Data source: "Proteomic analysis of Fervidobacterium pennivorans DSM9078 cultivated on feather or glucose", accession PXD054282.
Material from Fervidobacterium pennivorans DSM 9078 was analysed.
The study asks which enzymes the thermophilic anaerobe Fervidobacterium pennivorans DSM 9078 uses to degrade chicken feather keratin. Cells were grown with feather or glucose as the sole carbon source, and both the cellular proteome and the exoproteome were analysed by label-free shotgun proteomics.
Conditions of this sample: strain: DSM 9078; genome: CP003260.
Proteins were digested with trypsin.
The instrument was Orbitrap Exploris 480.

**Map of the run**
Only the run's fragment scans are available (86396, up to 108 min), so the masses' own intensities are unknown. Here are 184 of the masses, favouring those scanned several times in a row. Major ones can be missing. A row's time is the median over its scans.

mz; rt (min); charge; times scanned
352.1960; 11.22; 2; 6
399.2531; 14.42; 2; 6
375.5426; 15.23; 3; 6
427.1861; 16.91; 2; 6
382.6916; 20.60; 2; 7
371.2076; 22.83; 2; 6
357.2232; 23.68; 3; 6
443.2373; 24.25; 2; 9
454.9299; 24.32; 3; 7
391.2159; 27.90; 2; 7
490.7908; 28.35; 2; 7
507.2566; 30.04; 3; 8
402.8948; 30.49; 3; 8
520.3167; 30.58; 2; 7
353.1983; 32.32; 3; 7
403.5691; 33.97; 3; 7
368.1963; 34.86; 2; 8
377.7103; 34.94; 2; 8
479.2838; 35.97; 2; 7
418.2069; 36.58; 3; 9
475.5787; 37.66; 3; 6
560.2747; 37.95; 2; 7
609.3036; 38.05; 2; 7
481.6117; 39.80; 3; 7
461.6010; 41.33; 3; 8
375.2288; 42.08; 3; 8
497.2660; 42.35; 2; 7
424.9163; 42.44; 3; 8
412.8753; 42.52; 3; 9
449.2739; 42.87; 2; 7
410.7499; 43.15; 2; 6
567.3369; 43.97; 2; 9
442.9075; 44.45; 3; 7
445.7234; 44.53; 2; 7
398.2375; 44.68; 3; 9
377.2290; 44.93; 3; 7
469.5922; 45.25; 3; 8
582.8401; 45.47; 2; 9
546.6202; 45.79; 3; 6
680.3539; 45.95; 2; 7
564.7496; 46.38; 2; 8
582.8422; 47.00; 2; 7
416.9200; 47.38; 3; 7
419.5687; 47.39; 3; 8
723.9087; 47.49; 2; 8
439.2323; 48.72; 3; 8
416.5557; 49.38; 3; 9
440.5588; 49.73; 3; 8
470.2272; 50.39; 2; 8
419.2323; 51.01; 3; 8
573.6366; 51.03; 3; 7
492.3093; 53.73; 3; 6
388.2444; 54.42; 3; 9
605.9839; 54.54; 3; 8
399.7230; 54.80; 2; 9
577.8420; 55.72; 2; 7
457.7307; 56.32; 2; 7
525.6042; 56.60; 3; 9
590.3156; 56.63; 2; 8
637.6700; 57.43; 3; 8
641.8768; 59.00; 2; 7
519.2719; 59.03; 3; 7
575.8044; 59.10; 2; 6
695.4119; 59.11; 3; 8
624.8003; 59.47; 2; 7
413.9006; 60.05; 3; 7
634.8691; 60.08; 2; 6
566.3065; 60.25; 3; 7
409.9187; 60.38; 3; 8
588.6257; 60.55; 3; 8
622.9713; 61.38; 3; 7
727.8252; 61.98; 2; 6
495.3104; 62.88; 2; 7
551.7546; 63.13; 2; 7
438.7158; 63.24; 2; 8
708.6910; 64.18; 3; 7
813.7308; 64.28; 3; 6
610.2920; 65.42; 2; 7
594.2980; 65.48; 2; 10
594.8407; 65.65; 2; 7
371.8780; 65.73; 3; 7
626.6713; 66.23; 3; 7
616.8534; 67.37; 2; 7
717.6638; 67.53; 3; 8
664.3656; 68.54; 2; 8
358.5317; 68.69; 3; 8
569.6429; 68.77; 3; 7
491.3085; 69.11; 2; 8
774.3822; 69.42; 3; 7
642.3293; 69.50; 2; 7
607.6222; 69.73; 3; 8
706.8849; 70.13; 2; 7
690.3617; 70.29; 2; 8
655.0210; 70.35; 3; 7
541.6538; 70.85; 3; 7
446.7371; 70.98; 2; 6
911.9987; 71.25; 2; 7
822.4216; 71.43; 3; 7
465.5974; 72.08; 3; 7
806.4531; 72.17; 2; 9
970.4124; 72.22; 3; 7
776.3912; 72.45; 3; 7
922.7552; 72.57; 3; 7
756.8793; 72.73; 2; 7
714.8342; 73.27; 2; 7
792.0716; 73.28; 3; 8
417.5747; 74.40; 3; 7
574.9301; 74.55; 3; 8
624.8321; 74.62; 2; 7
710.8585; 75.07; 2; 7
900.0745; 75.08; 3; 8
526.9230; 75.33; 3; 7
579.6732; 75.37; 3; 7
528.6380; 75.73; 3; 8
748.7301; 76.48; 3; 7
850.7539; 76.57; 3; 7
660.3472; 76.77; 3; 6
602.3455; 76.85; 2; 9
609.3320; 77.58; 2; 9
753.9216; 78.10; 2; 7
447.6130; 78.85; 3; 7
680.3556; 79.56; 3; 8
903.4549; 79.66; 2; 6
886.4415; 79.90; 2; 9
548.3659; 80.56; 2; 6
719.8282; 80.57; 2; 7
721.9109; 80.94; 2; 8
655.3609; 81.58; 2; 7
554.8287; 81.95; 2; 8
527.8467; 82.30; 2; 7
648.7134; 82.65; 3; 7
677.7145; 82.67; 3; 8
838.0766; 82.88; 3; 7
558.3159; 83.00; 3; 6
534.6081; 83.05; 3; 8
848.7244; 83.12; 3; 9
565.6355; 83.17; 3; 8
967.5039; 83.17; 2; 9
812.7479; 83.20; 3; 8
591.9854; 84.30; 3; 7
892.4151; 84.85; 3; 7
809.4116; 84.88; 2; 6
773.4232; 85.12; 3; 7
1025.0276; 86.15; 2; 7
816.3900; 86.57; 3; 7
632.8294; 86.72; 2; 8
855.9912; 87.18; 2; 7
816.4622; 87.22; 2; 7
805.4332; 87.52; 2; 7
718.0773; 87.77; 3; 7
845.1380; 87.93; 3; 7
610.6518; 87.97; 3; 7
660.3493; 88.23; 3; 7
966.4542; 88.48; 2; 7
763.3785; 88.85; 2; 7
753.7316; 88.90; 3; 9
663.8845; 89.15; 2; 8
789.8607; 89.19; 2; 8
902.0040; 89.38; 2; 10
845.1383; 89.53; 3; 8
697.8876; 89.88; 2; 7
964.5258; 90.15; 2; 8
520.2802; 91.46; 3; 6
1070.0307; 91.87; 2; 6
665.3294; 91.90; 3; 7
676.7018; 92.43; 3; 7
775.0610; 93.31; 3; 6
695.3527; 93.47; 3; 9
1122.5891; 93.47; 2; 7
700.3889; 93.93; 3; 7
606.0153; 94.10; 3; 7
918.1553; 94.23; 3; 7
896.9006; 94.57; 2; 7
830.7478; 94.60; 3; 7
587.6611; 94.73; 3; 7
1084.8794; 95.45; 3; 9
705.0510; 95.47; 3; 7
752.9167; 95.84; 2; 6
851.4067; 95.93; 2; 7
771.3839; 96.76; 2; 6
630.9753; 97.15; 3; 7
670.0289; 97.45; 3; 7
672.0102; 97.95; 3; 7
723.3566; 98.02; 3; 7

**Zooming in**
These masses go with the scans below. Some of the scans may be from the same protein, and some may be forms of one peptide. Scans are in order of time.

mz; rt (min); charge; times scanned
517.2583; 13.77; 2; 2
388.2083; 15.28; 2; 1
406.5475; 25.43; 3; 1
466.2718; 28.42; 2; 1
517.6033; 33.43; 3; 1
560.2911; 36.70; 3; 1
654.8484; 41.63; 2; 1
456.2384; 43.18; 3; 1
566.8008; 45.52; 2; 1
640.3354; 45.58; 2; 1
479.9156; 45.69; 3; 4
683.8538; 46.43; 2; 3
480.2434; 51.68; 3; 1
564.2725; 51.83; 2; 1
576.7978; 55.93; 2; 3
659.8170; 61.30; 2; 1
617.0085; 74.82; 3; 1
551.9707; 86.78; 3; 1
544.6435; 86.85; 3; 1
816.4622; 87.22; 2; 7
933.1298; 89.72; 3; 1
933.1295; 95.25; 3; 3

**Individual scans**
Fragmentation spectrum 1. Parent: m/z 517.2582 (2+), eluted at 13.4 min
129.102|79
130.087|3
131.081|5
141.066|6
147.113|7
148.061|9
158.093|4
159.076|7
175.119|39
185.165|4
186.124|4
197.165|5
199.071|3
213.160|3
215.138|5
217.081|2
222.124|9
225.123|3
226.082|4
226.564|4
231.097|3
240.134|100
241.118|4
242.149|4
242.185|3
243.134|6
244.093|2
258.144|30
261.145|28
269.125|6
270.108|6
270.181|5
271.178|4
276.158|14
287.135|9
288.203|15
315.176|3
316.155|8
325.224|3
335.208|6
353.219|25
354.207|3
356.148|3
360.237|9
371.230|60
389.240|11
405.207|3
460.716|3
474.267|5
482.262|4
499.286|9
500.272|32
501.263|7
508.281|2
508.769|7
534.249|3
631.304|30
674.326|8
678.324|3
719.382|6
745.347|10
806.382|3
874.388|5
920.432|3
Rank 1: INQMDKER [about even, 60%] or anything else [about even, 40%]
Identified fragments: 175.119 y_1+; 287.135 y_2-NH3+; 158.093 y_1-NH3+; 806.382 y_6+; 460.716 y_7++; 678.324 y_5+; 920.432 y_7+

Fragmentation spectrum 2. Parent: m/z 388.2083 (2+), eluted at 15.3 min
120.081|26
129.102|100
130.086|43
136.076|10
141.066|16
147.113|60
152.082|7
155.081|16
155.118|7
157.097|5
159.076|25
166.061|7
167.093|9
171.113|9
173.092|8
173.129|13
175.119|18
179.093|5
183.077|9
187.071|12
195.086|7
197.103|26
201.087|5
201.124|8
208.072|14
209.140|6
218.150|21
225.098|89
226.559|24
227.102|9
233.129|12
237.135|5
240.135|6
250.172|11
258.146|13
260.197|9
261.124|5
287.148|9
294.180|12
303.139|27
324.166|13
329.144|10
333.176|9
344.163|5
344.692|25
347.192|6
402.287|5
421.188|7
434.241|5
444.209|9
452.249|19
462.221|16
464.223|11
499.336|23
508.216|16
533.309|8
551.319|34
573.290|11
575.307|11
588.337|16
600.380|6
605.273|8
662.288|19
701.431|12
Rank 1: SHVGTFK [almost certain, 98%]
Identified fragments: 129.102 y_1-H2O+; 225.098 b_2+; 147.113 y_1+; 130.086 y_1-NH3+; 551.319 y_5+; 120.081 Imm-F; 197.103 a_2+; 344.692 y_6++; 452.249 y_4+; 324.166 b_3+; 258.146 int VGT; 294.180 y_2+; 464.223 b_5-H2O+; 533.309 y_5-H2O+; 240.135 int VGT-H2O; 434.241 y_4-H2O+

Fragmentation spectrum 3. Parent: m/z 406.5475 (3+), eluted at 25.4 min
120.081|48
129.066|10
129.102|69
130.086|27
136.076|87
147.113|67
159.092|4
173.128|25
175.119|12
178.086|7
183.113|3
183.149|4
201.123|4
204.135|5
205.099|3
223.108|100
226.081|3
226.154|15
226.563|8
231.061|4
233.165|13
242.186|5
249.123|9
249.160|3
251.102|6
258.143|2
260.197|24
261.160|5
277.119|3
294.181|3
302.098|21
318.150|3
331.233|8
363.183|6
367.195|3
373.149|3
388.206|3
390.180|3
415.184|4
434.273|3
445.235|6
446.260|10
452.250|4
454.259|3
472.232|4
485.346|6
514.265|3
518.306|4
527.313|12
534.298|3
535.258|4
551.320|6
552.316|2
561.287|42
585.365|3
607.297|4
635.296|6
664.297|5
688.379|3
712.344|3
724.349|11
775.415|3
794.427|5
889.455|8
Compared with scan 2, this peptide measures about 442.22 Da heavier. Recurring here: scan 2's y_1+, y_2+, y_4+ and y_5+.
Rank 1: GASINSHVGTFK [almost certain, 99%]
Identified fragments: 129.102 y_1-H2O+; 147.113 y_1+; 120.081 Imm-F; 130.086 y_1-NH3+; 129.066 b_2+; 889.455 y_8+; 445.235 y_8++; 551.320 y_5+; 452.250 y_4+; 534.298 y_5-NH3+; 688.379 y_6+; 775.415 y_7+; 388.206 y_7++; 294.181 y_2+; 258.143 int VGT

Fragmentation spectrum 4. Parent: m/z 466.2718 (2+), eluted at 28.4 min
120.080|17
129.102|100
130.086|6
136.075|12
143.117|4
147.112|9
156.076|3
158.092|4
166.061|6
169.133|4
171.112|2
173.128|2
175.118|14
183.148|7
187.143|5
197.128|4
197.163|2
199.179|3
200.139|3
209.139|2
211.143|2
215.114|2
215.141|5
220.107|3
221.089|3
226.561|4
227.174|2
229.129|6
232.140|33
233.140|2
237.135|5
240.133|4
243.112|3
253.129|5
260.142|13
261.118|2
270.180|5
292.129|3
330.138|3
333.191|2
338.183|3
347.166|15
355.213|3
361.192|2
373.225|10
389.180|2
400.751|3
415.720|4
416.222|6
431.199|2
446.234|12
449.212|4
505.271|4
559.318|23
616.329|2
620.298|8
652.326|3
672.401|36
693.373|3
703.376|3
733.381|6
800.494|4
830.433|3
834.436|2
Rank 1: no confident match

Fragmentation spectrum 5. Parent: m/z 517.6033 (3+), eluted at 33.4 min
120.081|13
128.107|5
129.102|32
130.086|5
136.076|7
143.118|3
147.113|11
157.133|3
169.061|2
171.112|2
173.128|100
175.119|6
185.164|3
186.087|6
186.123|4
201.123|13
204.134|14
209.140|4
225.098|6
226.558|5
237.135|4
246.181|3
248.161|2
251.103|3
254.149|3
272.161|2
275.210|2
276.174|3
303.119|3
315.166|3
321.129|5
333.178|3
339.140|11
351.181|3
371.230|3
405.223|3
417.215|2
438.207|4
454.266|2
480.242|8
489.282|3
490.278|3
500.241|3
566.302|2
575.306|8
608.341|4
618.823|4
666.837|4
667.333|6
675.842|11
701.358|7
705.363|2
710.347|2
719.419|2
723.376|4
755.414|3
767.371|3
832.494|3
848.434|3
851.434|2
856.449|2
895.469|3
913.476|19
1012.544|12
Rank 1: SINSHVGTFKFEGK [almost certain, 99%]
Identified fragments: 173.128 a_2+; 129.102 y_1-H2O+; 913.476 y_8+; 204.134 y_2+; 120.081 Imm-F; 201.123 b_2+; 1012.544 y_9+; 675.842 y_12++; 339.140 int NSH; 147.113 y_1+; 480.242 y_4+; 575.306 y_10++; 225.098 int SH; 667.333 y_12-NH3++; 130.086 y_1-NH3+; 321.129 int NSH-H2O; 618.823 y_11++; 237.135 int HV; 438.207 int NSHV; 186.123 y_2-H2O+; 666.837 y_12-H2O++; 608.341 y_5+; 209.140 int HV-CO; 723.376 y_13-H2O++; 315.166 b_3+; 895.469 y_8-H2O+; 333.178 y_3+; 755.414 y_6+; 856.449 y_7+; 566.302 y_10-H2O++

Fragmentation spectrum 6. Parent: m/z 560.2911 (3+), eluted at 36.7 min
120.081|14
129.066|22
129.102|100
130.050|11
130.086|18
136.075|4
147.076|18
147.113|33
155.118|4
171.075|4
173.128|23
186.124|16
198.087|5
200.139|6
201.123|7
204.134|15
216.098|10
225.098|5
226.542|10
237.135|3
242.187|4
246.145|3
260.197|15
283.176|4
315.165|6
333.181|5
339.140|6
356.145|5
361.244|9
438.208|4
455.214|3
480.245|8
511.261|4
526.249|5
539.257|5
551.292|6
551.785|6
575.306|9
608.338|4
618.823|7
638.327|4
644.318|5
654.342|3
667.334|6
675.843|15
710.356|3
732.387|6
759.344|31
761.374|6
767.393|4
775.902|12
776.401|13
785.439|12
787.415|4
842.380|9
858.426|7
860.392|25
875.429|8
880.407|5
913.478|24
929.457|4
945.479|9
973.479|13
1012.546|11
Compared with scan 5, the neutral mass is about 128.06 Da heavier. Shared peaks include scan 5's y_3+, y_4+, y_5+, y_8+, y_9+, y_10++, y_11++ and y_12++.
Rank 1: GASINSHVGTFKFEGK [almost certain, 99%]
Identified fragments: 129.102 y_1-H2O+; 147.113 y_1+; 913.478 y_8+; 129.066 b_2+; 130.086 y_1-NH3+; 186.124 y_2-H2O+; 675.843 y_12++; 204.134 y_2+; 120.081 Imm-F; 776.401 y_14++ iso1; 775.902 y_14++; 1012.546 y_9+; 216.098 b_3+; 575.306 y_10++; 480.245 y_4+; 618.823 y_11++; 732.387 y_13++; 667.334 y_12-NH3++; 339.140 int NSH; 315.165 y_3-H2O+; 333.181 y_3+; 198.087 b_3-H2O+; 608.338 y_5+; 438.208 int NSHV; 767.393 y_14-NH3++

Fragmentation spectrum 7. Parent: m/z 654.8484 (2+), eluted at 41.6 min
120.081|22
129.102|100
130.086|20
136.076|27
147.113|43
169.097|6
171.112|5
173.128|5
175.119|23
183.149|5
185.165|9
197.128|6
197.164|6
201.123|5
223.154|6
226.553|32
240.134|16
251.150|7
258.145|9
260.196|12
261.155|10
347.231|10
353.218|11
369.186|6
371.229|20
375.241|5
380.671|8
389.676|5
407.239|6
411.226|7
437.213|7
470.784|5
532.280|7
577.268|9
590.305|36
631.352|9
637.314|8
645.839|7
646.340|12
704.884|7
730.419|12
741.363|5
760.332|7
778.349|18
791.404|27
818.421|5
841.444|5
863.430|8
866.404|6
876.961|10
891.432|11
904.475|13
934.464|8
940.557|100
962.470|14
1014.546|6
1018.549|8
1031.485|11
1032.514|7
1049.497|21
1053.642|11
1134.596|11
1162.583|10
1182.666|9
Rank 1: RASFDNSLASLK [almost certain, 99%]
Identified fragments: 129.102 y_1-H2O+; 147.113 y_1+; 120.081 Imm-F; 1049.497 b_10+; 130.086 y_1-NH3+; 778.349 b_7+; 962.470 b_9+; 646.340 precursor-NH3++; 260.196 y_2+; 1134.596 a_11+; 891.432 b_8+; 1031.485 b_10-H2O+; 347.231 y_3+; 1162.583 b_11+; 577.268 b_5+; 863.430 a_8+; 380.671 b_7-H2O++; 760.332 b_7-H2O+; 645.839 precursor-H2O++; 437.213 b_8-H2O++; 532.280 y_10-H2O++; 389.676 b_7++

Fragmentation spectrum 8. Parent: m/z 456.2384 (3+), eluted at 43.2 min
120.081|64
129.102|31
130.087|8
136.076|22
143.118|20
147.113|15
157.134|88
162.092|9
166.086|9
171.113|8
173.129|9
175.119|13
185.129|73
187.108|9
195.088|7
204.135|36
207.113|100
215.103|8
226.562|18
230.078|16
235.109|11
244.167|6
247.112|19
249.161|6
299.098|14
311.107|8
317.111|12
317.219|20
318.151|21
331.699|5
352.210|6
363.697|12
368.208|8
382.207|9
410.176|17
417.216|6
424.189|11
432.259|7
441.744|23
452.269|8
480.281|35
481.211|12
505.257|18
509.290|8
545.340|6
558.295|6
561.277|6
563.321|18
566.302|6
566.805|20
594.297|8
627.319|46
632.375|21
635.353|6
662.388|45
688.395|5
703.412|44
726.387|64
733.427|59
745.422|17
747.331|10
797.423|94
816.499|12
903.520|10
Rank 1: SFDNSLASLKER [almost certain, 99%]
Identified fragments: 207.113 a_2+; 120.081 Imm-F; 703.412 y_6+; 632.375 y_5+; 566.805 y_10++; 299.098 int DNS-H2O; 175.119 y_1+; 816.499 y_7+; 317.111 int DNS; 235.109 b_2+; 903.520 y_8+; 452.269 y_8++; 509.290 y_9++; 432.259 y_3+; 558.295 y_10-NH3++; 352.210 y_6++; 545.340 y_4+

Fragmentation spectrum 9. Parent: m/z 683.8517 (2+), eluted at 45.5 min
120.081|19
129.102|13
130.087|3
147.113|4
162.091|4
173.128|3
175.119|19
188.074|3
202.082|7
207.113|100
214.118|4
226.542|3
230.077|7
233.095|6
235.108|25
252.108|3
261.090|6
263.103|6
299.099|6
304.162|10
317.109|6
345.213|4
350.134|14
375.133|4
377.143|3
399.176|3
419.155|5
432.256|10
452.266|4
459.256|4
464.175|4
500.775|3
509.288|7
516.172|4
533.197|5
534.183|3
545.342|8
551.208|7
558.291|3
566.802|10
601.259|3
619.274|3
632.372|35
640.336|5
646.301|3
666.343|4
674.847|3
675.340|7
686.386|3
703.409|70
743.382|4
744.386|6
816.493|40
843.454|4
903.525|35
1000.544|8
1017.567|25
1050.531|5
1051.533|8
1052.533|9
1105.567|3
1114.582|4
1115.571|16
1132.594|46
Same neutral mass as scan 8, at another charge, but 2 min later. Recurring here: that scan's y_4+, y_5+, y_6+, y_7+, y_8+, y_8++, y_9++ and y_10++.
Rank 1: SFDNSLASLKER [almost certain, 99%]
Identified fragments: 207.113 a_2+; 703.409 y_6+; 1132.594 y_10+; 816.493 y_7+; 903.525 y_8+; 632.372 y_5+; 235.108 b_2+; 1017.567 y_9+; 175.119 y_1+; 120.081 Imm-F; 1115.571 y_10-NH3+; 350.134 b_3+; 432.256 y_3+; 566.802 y_10++; 304.162 y_2+; 545.342 y_4+; 1000.544 y_9-NH3+; 551.208 b_5+; 509.288 y_9++; 675.340 precursor-NH3++; 202.082 int NS; 230.077 int DN; 299.099 int DNS-H2O; 317.109 int DNS; 263.103 int FD; 533.197 b_5-H2O+; 640.336 y_11++; 464.175 b_4+; 452.266 y_8++; 1114.582 y_10-H2O+; 686.386 y_6-NH3+; 674.847 precursor-H2O++; 377.143 int FDN; 500.775 y_9-NH3++; 534.183 b_5-NH3+; 558.291 y_10-NH3++

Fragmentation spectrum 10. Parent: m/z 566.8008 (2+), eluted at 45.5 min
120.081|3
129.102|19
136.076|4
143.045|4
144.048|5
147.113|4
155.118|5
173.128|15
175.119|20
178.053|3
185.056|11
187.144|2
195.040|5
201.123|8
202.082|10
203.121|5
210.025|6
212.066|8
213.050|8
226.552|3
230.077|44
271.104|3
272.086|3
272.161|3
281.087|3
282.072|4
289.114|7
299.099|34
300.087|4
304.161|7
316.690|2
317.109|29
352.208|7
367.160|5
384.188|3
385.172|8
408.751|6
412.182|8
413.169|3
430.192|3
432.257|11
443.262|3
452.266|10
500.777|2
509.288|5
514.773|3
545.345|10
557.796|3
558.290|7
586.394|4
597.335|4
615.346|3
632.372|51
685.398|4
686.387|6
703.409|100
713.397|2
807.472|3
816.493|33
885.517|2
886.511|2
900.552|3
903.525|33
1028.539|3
Relative to scan 9, this peptide measures about 234.10 Da lighter. The peaks in common include that scan's y_3+, y_4+, y_5+, y_6+, y_7+, y_8+, y_8++ and y_9++. Shifted by that mass: scan 9's b_4+ to 230.077 (b_2+ here), b_5+ to 317.109 (b_3+ here).
Rank 1: DNSLASLKER [almost certain, 99%]
Identified fragments: 703.409 y_6+; 632.372 y_5+; 230.077 b_2+; 299.099 b_3-H2O+; 903.525 y_8+; 816.493 y_7+; 317.109 b_3+; 175.119 y_1+; 173.128 int SL-CO; 432.257 y_3+; 202.082 a_2+; 452.266 y_8++; 545.345 y_4+; 212.066 b_2-H2O+; 412.182 b_4-H2O+; 213.050 b_2-NH3+; 201.123 int SL; 558.290 precursor-NH3++; 304.161 y_2+; 289.114 a_3+; 352.208 y_6++; 408.751 y_7++; 686.387 y_6-NH3+; 509.288 y_9++; 685.398 y_6-H2O+; 615.346 y_5-NH3+; 413.169 b_4-NH3+; 443.262 y_8-H2O++; 557.796 precursor-H2O++; 430.192 b_4+; 272.161 int SLA; 500.777 y_9-NH3++; 316.690 y_5++; 885.517 y_8-H2O+

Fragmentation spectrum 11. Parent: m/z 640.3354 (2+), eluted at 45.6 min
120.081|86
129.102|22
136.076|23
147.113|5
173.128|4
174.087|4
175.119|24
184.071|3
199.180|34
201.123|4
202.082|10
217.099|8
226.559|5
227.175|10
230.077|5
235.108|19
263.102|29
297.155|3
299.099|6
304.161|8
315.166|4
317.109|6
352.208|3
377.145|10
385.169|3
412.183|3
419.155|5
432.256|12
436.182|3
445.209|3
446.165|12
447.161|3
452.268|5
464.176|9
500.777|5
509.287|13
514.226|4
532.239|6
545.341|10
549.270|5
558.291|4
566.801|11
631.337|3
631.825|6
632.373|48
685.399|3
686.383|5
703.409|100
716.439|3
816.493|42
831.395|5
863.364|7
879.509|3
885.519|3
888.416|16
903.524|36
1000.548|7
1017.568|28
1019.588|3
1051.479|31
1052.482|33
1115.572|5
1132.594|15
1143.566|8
Relative to scan 9, the neutral mass is about 87.03 Da lighter. Recurring here: scan 9's y_6+, y_7+, y_8+, y_8++, y_9+, y_9++, y_10+ and y_10++. Moved by the same mass: scan 9's b_3+ to 263.102 (b_2+ here), b_4+ to 377.145 (b_3+ here), b_5+ to 464.176 (b_4+ here).
Rank 1: FDNSLASLKER [almost certain, 99%]
Identified fragments: 703.409 y_6+; 120.081 Imm-F; 632.373 y_5+; 816.493 y_7+; 903.524 y_8+; 263.102 b_2+; 1017.568 y_9+; 175.119 y_1+; 235.108 a_2+; 1132.594 y_10+; 509.287 y_9++; 432.256 y_3+; 446.165 b_4-H2O+; 566.801 y_10++; 377.145 b_3+; 202.082 int NS; 545.341 y_4+; 464.176 b_4+; 304.161 y_2+; 1000.548 y_9-NH3+; 299.099 int DNS-H2O; 631.825 precursor-NH3++; 317.109 int DNS; 1115.572 y_10-NH3+; 500.777 y_9-NH3++; 230.077 int DN; 452.268 y_8++; 686.383 y_6-NH3+; 831.395 b_8-NH3+; 173.128 int SL-CO; 174.087 int NS-CO; 201.123 int SL; 315.166 int NSL; 558.291 y_10-NH3++; 685.399 y_6-H2O+; 297.155 int NSL-H2O; 436.182 a_4+; 352.208 y_6++; 885.519 y_8-H2O+; 184.071 int NS-H2O

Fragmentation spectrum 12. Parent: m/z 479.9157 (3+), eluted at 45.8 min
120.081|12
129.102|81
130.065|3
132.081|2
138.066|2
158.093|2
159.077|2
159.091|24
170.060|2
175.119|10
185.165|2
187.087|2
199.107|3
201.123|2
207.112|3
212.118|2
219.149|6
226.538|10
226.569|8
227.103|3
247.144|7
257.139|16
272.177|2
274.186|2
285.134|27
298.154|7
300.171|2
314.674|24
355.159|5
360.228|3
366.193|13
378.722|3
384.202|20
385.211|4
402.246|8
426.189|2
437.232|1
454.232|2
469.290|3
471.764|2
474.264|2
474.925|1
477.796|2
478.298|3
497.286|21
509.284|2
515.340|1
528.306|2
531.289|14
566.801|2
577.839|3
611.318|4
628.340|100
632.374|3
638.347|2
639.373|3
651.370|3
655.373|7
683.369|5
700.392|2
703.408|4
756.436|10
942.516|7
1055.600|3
Relative to scan 8, this peptide measures about 71.03 Da heavier. Shared peaks include that scan's y_1+, y_5+, y_6+, y_9++ and y_10++.
Rank 1: ASFDNSLASLKER [highly likely, 90%]
Identified fragments: 120.081 Imm-F; 175.119 y_1+; 703.408 y_6+; 632.374 y_5+; 509.284 y_9++; 566.801 y_10++; 159.077 b_2+; 158.093 y_1-NH3+
Apparently also in the isolation window: HFVLWKPEQVR (3+, m/z 480.27): 274.186 y_2+; 285.134 b_2+; 384.202 b_3+; 402.246 y_3+; 497.286 b_4+; 531.289 y_4+; 628.340 y_5+; 683.369 b_5+; 756.436 y_6+; 942.516 y_7+; 1055.600 y_8+

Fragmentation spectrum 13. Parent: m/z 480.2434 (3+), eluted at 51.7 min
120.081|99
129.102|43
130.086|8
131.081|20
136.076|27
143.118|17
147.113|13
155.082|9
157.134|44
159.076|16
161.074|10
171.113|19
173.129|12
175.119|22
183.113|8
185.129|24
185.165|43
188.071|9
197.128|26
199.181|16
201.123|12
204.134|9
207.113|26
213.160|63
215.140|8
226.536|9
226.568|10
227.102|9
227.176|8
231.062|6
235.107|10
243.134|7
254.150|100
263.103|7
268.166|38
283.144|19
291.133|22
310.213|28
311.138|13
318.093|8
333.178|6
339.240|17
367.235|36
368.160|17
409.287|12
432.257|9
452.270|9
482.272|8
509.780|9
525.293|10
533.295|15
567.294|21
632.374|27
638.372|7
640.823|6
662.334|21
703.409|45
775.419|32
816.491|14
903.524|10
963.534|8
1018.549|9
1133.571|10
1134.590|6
Compared with scan 12, the neutral mass is about 0.98 Da heavier. Shared peaks include scan 12's b_2+, y_1+, y_5+ and y_6+. Shifted by that mass, divided by the ion's charge: that scan's y_9++ to 509.780, y_10++ to 567.294.
Rank 1: ASFDN[+0.9840]SLASLKER [almost certain, 99%]
Identified fragments: 120.081 Imm-F; 703.409 y_6+; 632.374 y_5+; 175.119 y_1+; 567.294 y_10++; 131.081 a_2+; 159.076 b_2+; 816.491 y_7+; 903.524 y_8+; 1133.571 y_10+; 452.270 y_8++; 1018.549 y_9+; 432.257 y_3+; 509.780 y_9++; 318.093 int DN[+0.9840]S; 640.823 y_11++

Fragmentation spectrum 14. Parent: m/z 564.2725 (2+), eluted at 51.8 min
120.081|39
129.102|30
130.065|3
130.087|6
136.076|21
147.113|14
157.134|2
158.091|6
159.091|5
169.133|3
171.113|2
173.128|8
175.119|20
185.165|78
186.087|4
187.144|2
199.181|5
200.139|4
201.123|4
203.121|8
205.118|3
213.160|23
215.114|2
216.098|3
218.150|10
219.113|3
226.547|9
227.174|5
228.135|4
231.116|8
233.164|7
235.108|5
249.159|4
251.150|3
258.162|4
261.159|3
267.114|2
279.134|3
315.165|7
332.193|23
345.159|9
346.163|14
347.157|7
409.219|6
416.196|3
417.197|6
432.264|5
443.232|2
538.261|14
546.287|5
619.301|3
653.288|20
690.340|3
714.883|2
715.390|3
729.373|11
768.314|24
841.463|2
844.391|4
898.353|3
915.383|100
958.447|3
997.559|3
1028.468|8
Rank 1: none found

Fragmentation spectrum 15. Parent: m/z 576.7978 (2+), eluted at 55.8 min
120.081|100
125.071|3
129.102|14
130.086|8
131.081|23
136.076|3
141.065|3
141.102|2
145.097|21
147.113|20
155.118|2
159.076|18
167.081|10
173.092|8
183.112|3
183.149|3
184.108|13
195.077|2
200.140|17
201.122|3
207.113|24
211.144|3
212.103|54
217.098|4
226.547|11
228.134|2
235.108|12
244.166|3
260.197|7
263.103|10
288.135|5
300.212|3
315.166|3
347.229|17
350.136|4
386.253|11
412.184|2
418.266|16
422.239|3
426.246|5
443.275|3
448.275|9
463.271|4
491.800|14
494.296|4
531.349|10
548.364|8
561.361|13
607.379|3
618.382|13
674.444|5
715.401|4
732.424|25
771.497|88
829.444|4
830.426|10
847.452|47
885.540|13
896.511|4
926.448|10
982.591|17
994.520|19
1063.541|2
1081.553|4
Against scan 7, this peptide measures about 156.10 Da lighter. Recurring here: that scan's y_1+, y_2+ and y_3+.
Rank 1: ASFDNSLASLK [almost certain, 99%]
Identified fragments: 120.081 Imm-F; 847.452 y_8+; 732.424 y_7+; 207.113 int SF-CO; 131.081 a_2+; 147.113 y_1+; 994.520 y_9+; 159.076 b_2+; 347.229 y_3+; 418.266 y_4+; 129.102 y_1-H2O+; 618.382 y_6+; 235.108 int SF; 263.103 int FD; 531.349 y_5+; 830.426 y_8-NH3+; 130.086 y_1-NH3+; 260.197 y_2+; 288.135 b_3-H2O+; 217.098 int SF-H2O; 1081.553 y_10+; 715.401 y_7-NH3+; 829.444 y_8-H2O+; 350.136 int SFD; 201.122 int SL; 183.112 int SL-H2O; 141.065 b_2-H2O+; 315.166 int NSL; 1063.541 y_10-H2O+

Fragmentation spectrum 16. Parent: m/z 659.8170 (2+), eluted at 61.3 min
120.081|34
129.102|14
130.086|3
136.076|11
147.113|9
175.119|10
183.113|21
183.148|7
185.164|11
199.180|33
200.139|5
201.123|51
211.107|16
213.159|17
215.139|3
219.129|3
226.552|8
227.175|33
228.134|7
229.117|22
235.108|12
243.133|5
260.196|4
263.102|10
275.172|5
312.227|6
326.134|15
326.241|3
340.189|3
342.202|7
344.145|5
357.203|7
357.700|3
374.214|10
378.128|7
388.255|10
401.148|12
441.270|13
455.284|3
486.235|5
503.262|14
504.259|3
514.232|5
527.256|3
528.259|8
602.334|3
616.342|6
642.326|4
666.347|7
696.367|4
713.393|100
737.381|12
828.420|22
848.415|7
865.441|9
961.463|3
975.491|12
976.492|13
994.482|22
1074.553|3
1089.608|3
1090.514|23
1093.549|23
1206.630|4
Rank 1: EVDFDPIEAQR [almost certain, 99%]
Identified fragments: 713.393 y_6+; 201.123 a_2+; 120.081 Imm-F; 1090.514 y_9+; 229.117 b_2+; 828.420 y_7+; 211.107 b_2-H2O+; 326.134 b_3-H2O+; 503.262 y_4+; 976.492 y_8+ iso1; 235.108 int DF-CO; 975.491 y_8+; 263.102 int DF; 374.214 y_3+; 175.119 y_1+; 378.128 int DFD; 357.203 y_6++; 616.342 y_5+; 486.235 y_4-NH3+; 344.145 b_3+; 243.133 int IE; 696.367 y_6-NH3+; 215.139 int IE-CO; 340.189 int PIE
Apparently also in the isolation window: ILVEQAYDLGAK (2+, m/z 660.36): 147.113 y_1+; 227.175 b_2+; 275.172 y_3+; 326.241 b_3+; 388.255 y_4+; 455.284 b_4+; 666.347 y_6+; 737.381 y_7+; 865.441 y_8+; 994.482 y_9+; 1093.549 y_10+; 1206.630 y_11+

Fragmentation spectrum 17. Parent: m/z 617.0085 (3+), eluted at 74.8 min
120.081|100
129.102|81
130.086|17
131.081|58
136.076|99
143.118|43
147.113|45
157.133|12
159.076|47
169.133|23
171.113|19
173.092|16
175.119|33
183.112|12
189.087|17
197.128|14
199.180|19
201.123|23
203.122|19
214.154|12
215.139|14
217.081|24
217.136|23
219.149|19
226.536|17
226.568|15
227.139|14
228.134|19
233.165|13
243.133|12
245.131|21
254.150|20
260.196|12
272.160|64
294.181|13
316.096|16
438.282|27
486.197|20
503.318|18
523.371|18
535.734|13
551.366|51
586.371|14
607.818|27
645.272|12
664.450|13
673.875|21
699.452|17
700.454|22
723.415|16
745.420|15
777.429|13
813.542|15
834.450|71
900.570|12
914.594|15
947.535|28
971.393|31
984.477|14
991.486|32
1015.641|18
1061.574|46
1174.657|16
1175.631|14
Rank 1: SALMVTALNLGGMNVTKK with an M+1 precursor [almost certain, 99%]
Identified fragments: 129.102 y_1-H2O+; 834.450 y_8+; 272.160 b_3+; 131.081 a_2+; 159.076 b_2+; 1061.574 y_10+; 147.113 y_1+; 947.535 y_9+; 673.875 y_13++; 254.150 b_3-H2O+; 228.134 int LGG; 130.086 y_1-NH3+; 723.415 y_14++; 1174.657 y_11+; 777.429 y_7+

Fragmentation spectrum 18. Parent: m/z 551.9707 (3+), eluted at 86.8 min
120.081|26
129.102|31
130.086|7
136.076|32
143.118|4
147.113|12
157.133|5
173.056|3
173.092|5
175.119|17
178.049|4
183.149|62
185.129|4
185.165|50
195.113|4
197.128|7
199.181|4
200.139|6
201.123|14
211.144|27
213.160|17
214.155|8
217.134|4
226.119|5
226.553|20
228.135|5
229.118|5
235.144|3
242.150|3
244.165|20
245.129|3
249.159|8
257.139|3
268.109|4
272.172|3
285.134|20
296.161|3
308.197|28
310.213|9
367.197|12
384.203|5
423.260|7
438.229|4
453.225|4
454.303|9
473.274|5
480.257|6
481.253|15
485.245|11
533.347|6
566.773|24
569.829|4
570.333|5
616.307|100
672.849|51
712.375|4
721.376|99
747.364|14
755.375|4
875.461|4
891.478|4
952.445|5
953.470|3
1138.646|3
Rank 1: IVPIVYPIGAEASFR and a sodium ion in place of a proton (+21.982 Da), position not fixed by the fragments [highly likely, 90%]
Identified fragments: 616.307 y_11++; 721.376 y_13++; 183.149 int PI-CO; 672.849 y_12++; 185.165 a_2+; 136.076 Imm-Y; 211.144 int PI; 120.081 Imm-F; 566.773 y_10++; 175.119 y_1+; 213.160 b_2+; 481.253 y_13+++; 485.245 y_9++; 310.213 b_3+; 197.128 int VP; 480.257 y_4+; 952.445 y_9-NH3+; 473.274 int PIVY; 712.375 y_13-H2O++; 242.150 int IGA

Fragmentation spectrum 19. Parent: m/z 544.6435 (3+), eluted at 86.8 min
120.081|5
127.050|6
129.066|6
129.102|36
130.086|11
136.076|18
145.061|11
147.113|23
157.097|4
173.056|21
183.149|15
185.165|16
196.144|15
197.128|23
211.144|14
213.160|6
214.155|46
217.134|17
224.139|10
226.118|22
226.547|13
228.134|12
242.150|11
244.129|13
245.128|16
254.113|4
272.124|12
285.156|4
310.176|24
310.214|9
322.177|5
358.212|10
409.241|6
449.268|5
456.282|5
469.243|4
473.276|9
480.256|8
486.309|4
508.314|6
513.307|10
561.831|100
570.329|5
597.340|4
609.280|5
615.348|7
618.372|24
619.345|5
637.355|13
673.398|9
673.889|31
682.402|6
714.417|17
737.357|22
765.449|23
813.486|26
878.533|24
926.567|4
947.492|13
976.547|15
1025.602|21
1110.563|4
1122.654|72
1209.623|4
Relative to scan 18, the neutral mass is about 21.98 Da lighter. Shared peaks include that scan's b_2+, b_3+ and y_4+.
Rank 1: IVPIVYPIGAEASFR [highly likely, 90%]
Identified fragments: 737.357 y_7+; 136.076 Imm-Y; 185.165 a_2+; 947.492 y_9+; 310.214 b_3+; 480.256 y_4+; 213.160 b_2+; 120.081 Imm-F; 1110.563 y_10+; 1209.623 y_11+
Apparently also in the isolation window: DGVQLPFLKEVVYK (3+, m/z 545.64): 147.113 y_1+; 173.056 b_2+; 272.124 b_3+; 310.176 y_2+; 409.241 y_3+; 508.314 y_4+; 637.355 y_5+; 765.449 y_6+; 878.533 y_7+; 1025.602 y_8+; 1122.654 y_9+

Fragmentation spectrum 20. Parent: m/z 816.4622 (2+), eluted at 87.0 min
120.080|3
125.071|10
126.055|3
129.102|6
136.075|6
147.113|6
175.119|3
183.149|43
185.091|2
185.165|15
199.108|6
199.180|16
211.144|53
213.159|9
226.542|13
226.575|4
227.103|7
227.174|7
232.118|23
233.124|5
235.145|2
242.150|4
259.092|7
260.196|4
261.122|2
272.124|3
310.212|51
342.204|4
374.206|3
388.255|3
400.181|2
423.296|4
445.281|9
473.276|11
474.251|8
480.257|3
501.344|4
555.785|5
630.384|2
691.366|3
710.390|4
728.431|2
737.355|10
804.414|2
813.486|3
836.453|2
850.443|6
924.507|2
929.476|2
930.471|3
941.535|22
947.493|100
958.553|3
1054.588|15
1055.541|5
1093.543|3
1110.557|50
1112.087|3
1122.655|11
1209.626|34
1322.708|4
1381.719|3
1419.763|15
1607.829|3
The same neutral mass as scan 19, at another charge and at about the same time. Shared peaks include scan 19's b_2+, b_3+, y_4+, y_7+, y_9+, y_10+ and y_11+.
Rank 1: IVPIVYPIGAEASFR [almost certain, 99%]
Identified fragments: 947.493 y_9+; 211.144 int PI; 310.212 b_3+; 1110.557 y_10+; 183.149 int PI-CO; 1209.626 y_11+; 1419.763 y_13+; 185.165 a_2+; 473.276 int PIVY; 737.355 y_7+; 213.159 b_2+; 474.251 y_9++; 136.075 Imm-Y; 850.443 y_8+; 555.785 y_10++; 1322.708 y_12+; 423.296 b_4+; 710.390 y_13++; 242.150 int IGA; 930.471 y_9-NH3+; 272.124 int AEA; 120.080 Imm-F; 175.119 y_1+; 480.257 y_4+; 374.206 int YPI; 929.476 y_9-H2O+; 261.122 int YP

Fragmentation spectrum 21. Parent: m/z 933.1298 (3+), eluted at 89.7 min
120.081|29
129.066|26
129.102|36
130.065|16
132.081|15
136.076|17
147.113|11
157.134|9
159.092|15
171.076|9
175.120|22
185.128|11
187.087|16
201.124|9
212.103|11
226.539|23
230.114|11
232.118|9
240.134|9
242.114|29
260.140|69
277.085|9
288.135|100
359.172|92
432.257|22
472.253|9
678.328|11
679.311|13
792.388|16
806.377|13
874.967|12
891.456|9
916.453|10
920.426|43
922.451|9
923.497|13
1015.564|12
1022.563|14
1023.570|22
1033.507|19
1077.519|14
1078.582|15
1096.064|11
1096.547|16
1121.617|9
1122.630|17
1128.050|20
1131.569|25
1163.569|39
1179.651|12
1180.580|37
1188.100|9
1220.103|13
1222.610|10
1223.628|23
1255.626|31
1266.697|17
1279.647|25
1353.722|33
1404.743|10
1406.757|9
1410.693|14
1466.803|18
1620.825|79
Rank 1: TWAIATEM[+15.9949]EKPIMVFINQMDKER [almost certain, 99%]
Identified fragments: 288.135 b_2+; 359.172 b_3+; 1620.825 y_13+; 260.140 a_2+; 920.426 b_8+; 1163.569 y_19++; 1180.580 y_9+; 1255.626 y_21++; 120.081 Imm-F; 1131.569 y_19-CH4SO++; 1279.647 y_10+; 1223.628 y_21-CH4SO++; 432.257 y_3+; 175.120 y_1+; 1128.050 y_18++; 1033.507 y_8+; 159.092 Imm-W; 1410.693 y_11+; 1077.519 y_17++; 806.377 y_6+; 1220.103 y_20++; 874.967 y_14++; 678.328 y_5+; 185.128 int AI; 277.085 int EM[+15.9949]; 157.134 int AI-CO; 472.253 b_4+

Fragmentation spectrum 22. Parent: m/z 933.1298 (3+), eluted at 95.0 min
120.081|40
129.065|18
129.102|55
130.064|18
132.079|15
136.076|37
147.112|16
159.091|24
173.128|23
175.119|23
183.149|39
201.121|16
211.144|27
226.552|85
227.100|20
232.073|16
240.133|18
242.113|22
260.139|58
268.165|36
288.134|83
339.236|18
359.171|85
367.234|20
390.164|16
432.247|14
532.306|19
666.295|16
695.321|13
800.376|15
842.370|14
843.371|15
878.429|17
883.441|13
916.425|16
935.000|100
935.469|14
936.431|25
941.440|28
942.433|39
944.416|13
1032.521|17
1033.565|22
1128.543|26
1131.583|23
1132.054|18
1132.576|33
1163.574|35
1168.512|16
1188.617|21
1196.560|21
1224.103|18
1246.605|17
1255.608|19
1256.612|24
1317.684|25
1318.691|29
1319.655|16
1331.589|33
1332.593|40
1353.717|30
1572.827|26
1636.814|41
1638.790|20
The same precursor as scan 21, but 5 min later. A modification may sit on another residue here, which would move the fragments between the two sites. Recurring here: scan 21's b_2+, b_3+, y_1+, y_19++ and y_21++.
Rank 1: TWAIATEMEKPIMVFINQM[+15.9949]DKER [highly likely, 90%]
Identified fragments: 359.171 b_3+; 288.134 b_2+; 260.139 a_2+; 1636.814 y_13+; 120.081 Imm-F; 1163.574 y_19++; 1132.576 y_9-CH4SO+; 1572.827 y_13-CH4SO+; 936.431 y_7+; 159.091 Imm-W; 175.119 y_1+; 1196.560 y_9+; 1255.608 y_21++; 339.236 int KPI; 1246.605 y_21-H2O++

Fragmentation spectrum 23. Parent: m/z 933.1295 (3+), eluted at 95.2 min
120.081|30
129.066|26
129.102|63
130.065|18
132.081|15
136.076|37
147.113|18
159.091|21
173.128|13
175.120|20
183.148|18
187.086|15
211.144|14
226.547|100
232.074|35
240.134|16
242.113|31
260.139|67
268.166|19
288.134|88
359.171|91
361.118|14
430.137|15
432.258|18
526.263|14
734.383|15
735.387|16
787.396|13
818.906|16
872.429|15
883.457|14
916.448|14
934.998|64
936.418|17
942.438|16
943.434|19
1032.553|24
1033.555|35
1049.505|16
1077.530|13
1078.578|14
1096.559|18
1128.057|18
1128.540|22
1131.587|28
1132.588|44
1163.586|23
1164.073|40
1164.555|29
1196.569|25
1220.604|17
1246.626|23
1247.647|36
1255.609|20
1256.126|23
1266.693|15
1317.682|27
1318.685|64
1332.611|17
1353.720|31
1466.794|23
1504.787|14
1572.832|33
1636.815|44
The same precursor as scan 21, but 6 min later. A modification may sit on another residue here, which would move the fragments between the two sites. Recurring here: scan 21's b_2+, b_3+, y_1+, y_3+, y_17++, y_18++, y_19++ and y_21++.
Rank 1: TWAIATEMEKPIMVFINQM[+15.9949]DKER [almost certain, 99%]
Identified fragments: 359.171 b_3+; 288.134 b_2+; 260.139 a_2+; 1636.815 y_13+; 120.081 Imm-F; 1196.569 y_9+; 1246.626 y_21-H2O++; 1163.586 y_19++; 159.091 Imm-W; 1255.609 y_21++; 175.120 y_1+; 432.258 y_3+; 1128.057 y_18++; 936.418 y_7+; 1049.505 y_8+; 818.906 y_13++; 1077.530 y_17++

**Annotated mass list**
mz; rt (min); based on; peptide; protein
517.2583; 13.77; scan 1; INQMDKER (uncertain); Elongation factor G (H9U9J8), if the peptide is right
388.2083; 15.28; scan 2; SHVGTFK; Elongation factor G (H9U9J8)
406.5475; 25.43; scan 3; GASINSHVGTFK; Elongation factor G (H9U9J8)
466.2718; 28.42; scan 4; unknown; -
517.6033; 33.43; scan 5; SINSHVGTFKFEGK; Elongation factor G (H9U9J8)
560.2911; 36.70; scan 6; GASINSHVGTFKFEGK; Elongation factor G (H9U9J8)
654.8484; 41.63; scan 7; RASFDNSLASLK; Elongation factor G (H9U9J8)
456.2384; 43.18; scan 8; SFDNSLASLKER; Elongation factor G (H9U9J8)
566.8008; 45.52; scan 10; DNSLASLKER; Elongation factor G (H9U9J8)
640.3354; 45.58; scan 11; FDNSLASLKER; Elongation factor G (H9U9J8)
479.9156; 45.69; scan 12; ASFDNSLASLKER; Elongation factor G (H9U9J8)
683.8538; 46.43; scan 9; SFDNSLASLKER; Elongation factor G (H9U9J8)
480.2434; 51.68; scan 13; ASFDN[+0.9840]SLASLKER; Elongation factor G (H9U9J8)
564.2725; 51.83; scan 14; unknown; -
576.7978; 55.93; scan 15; ASFDNSLASLK; Elongation factor G (H9U9J8)
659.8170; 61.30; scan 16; EVDFDPIEAQR; Elongation factor G (H9U9J8)
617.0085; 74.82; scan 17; SALMVTALNLGGMNVTKK with an M+1 precursor; Elongation factor G (H9U9J8)
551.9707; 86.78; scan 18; IVPIVYPIGAEASFR and a sodium ion in place of a proton (+21.982 Da), position not fixed by the fragments; Elongation factor G (H9U9J8)
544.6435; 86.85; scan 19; IVPIVYPIGAEASFR; Elongation factor G (H9U9J8)
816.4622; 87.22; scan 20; IVPIVYPIGAEASFR; Elongation factor G (H9U9J8)
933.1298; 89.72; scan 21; TWAIATEM[+15.9949]EKPIMVFINQMDKER; Elongation factor G (H9U9J8)
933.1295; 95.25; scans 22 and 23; TWAIATEMEKPIMVFINQM[+15.9949]DKER; Elongation factor G (H9U9J8)

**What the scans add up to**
- Scans 2, 3, 5, 6, 7, 8, 9, 10, 11, 12, 13, 15, 16, 17, 18, 19, 20, 21, 22 and 23: 14 peptides of Elongation factor G (Ferpe_0029, H9U9J8). These scans cover residues 20-64, 108-143 and 148-162 of its 685 residues. Scan 1 may belong here too.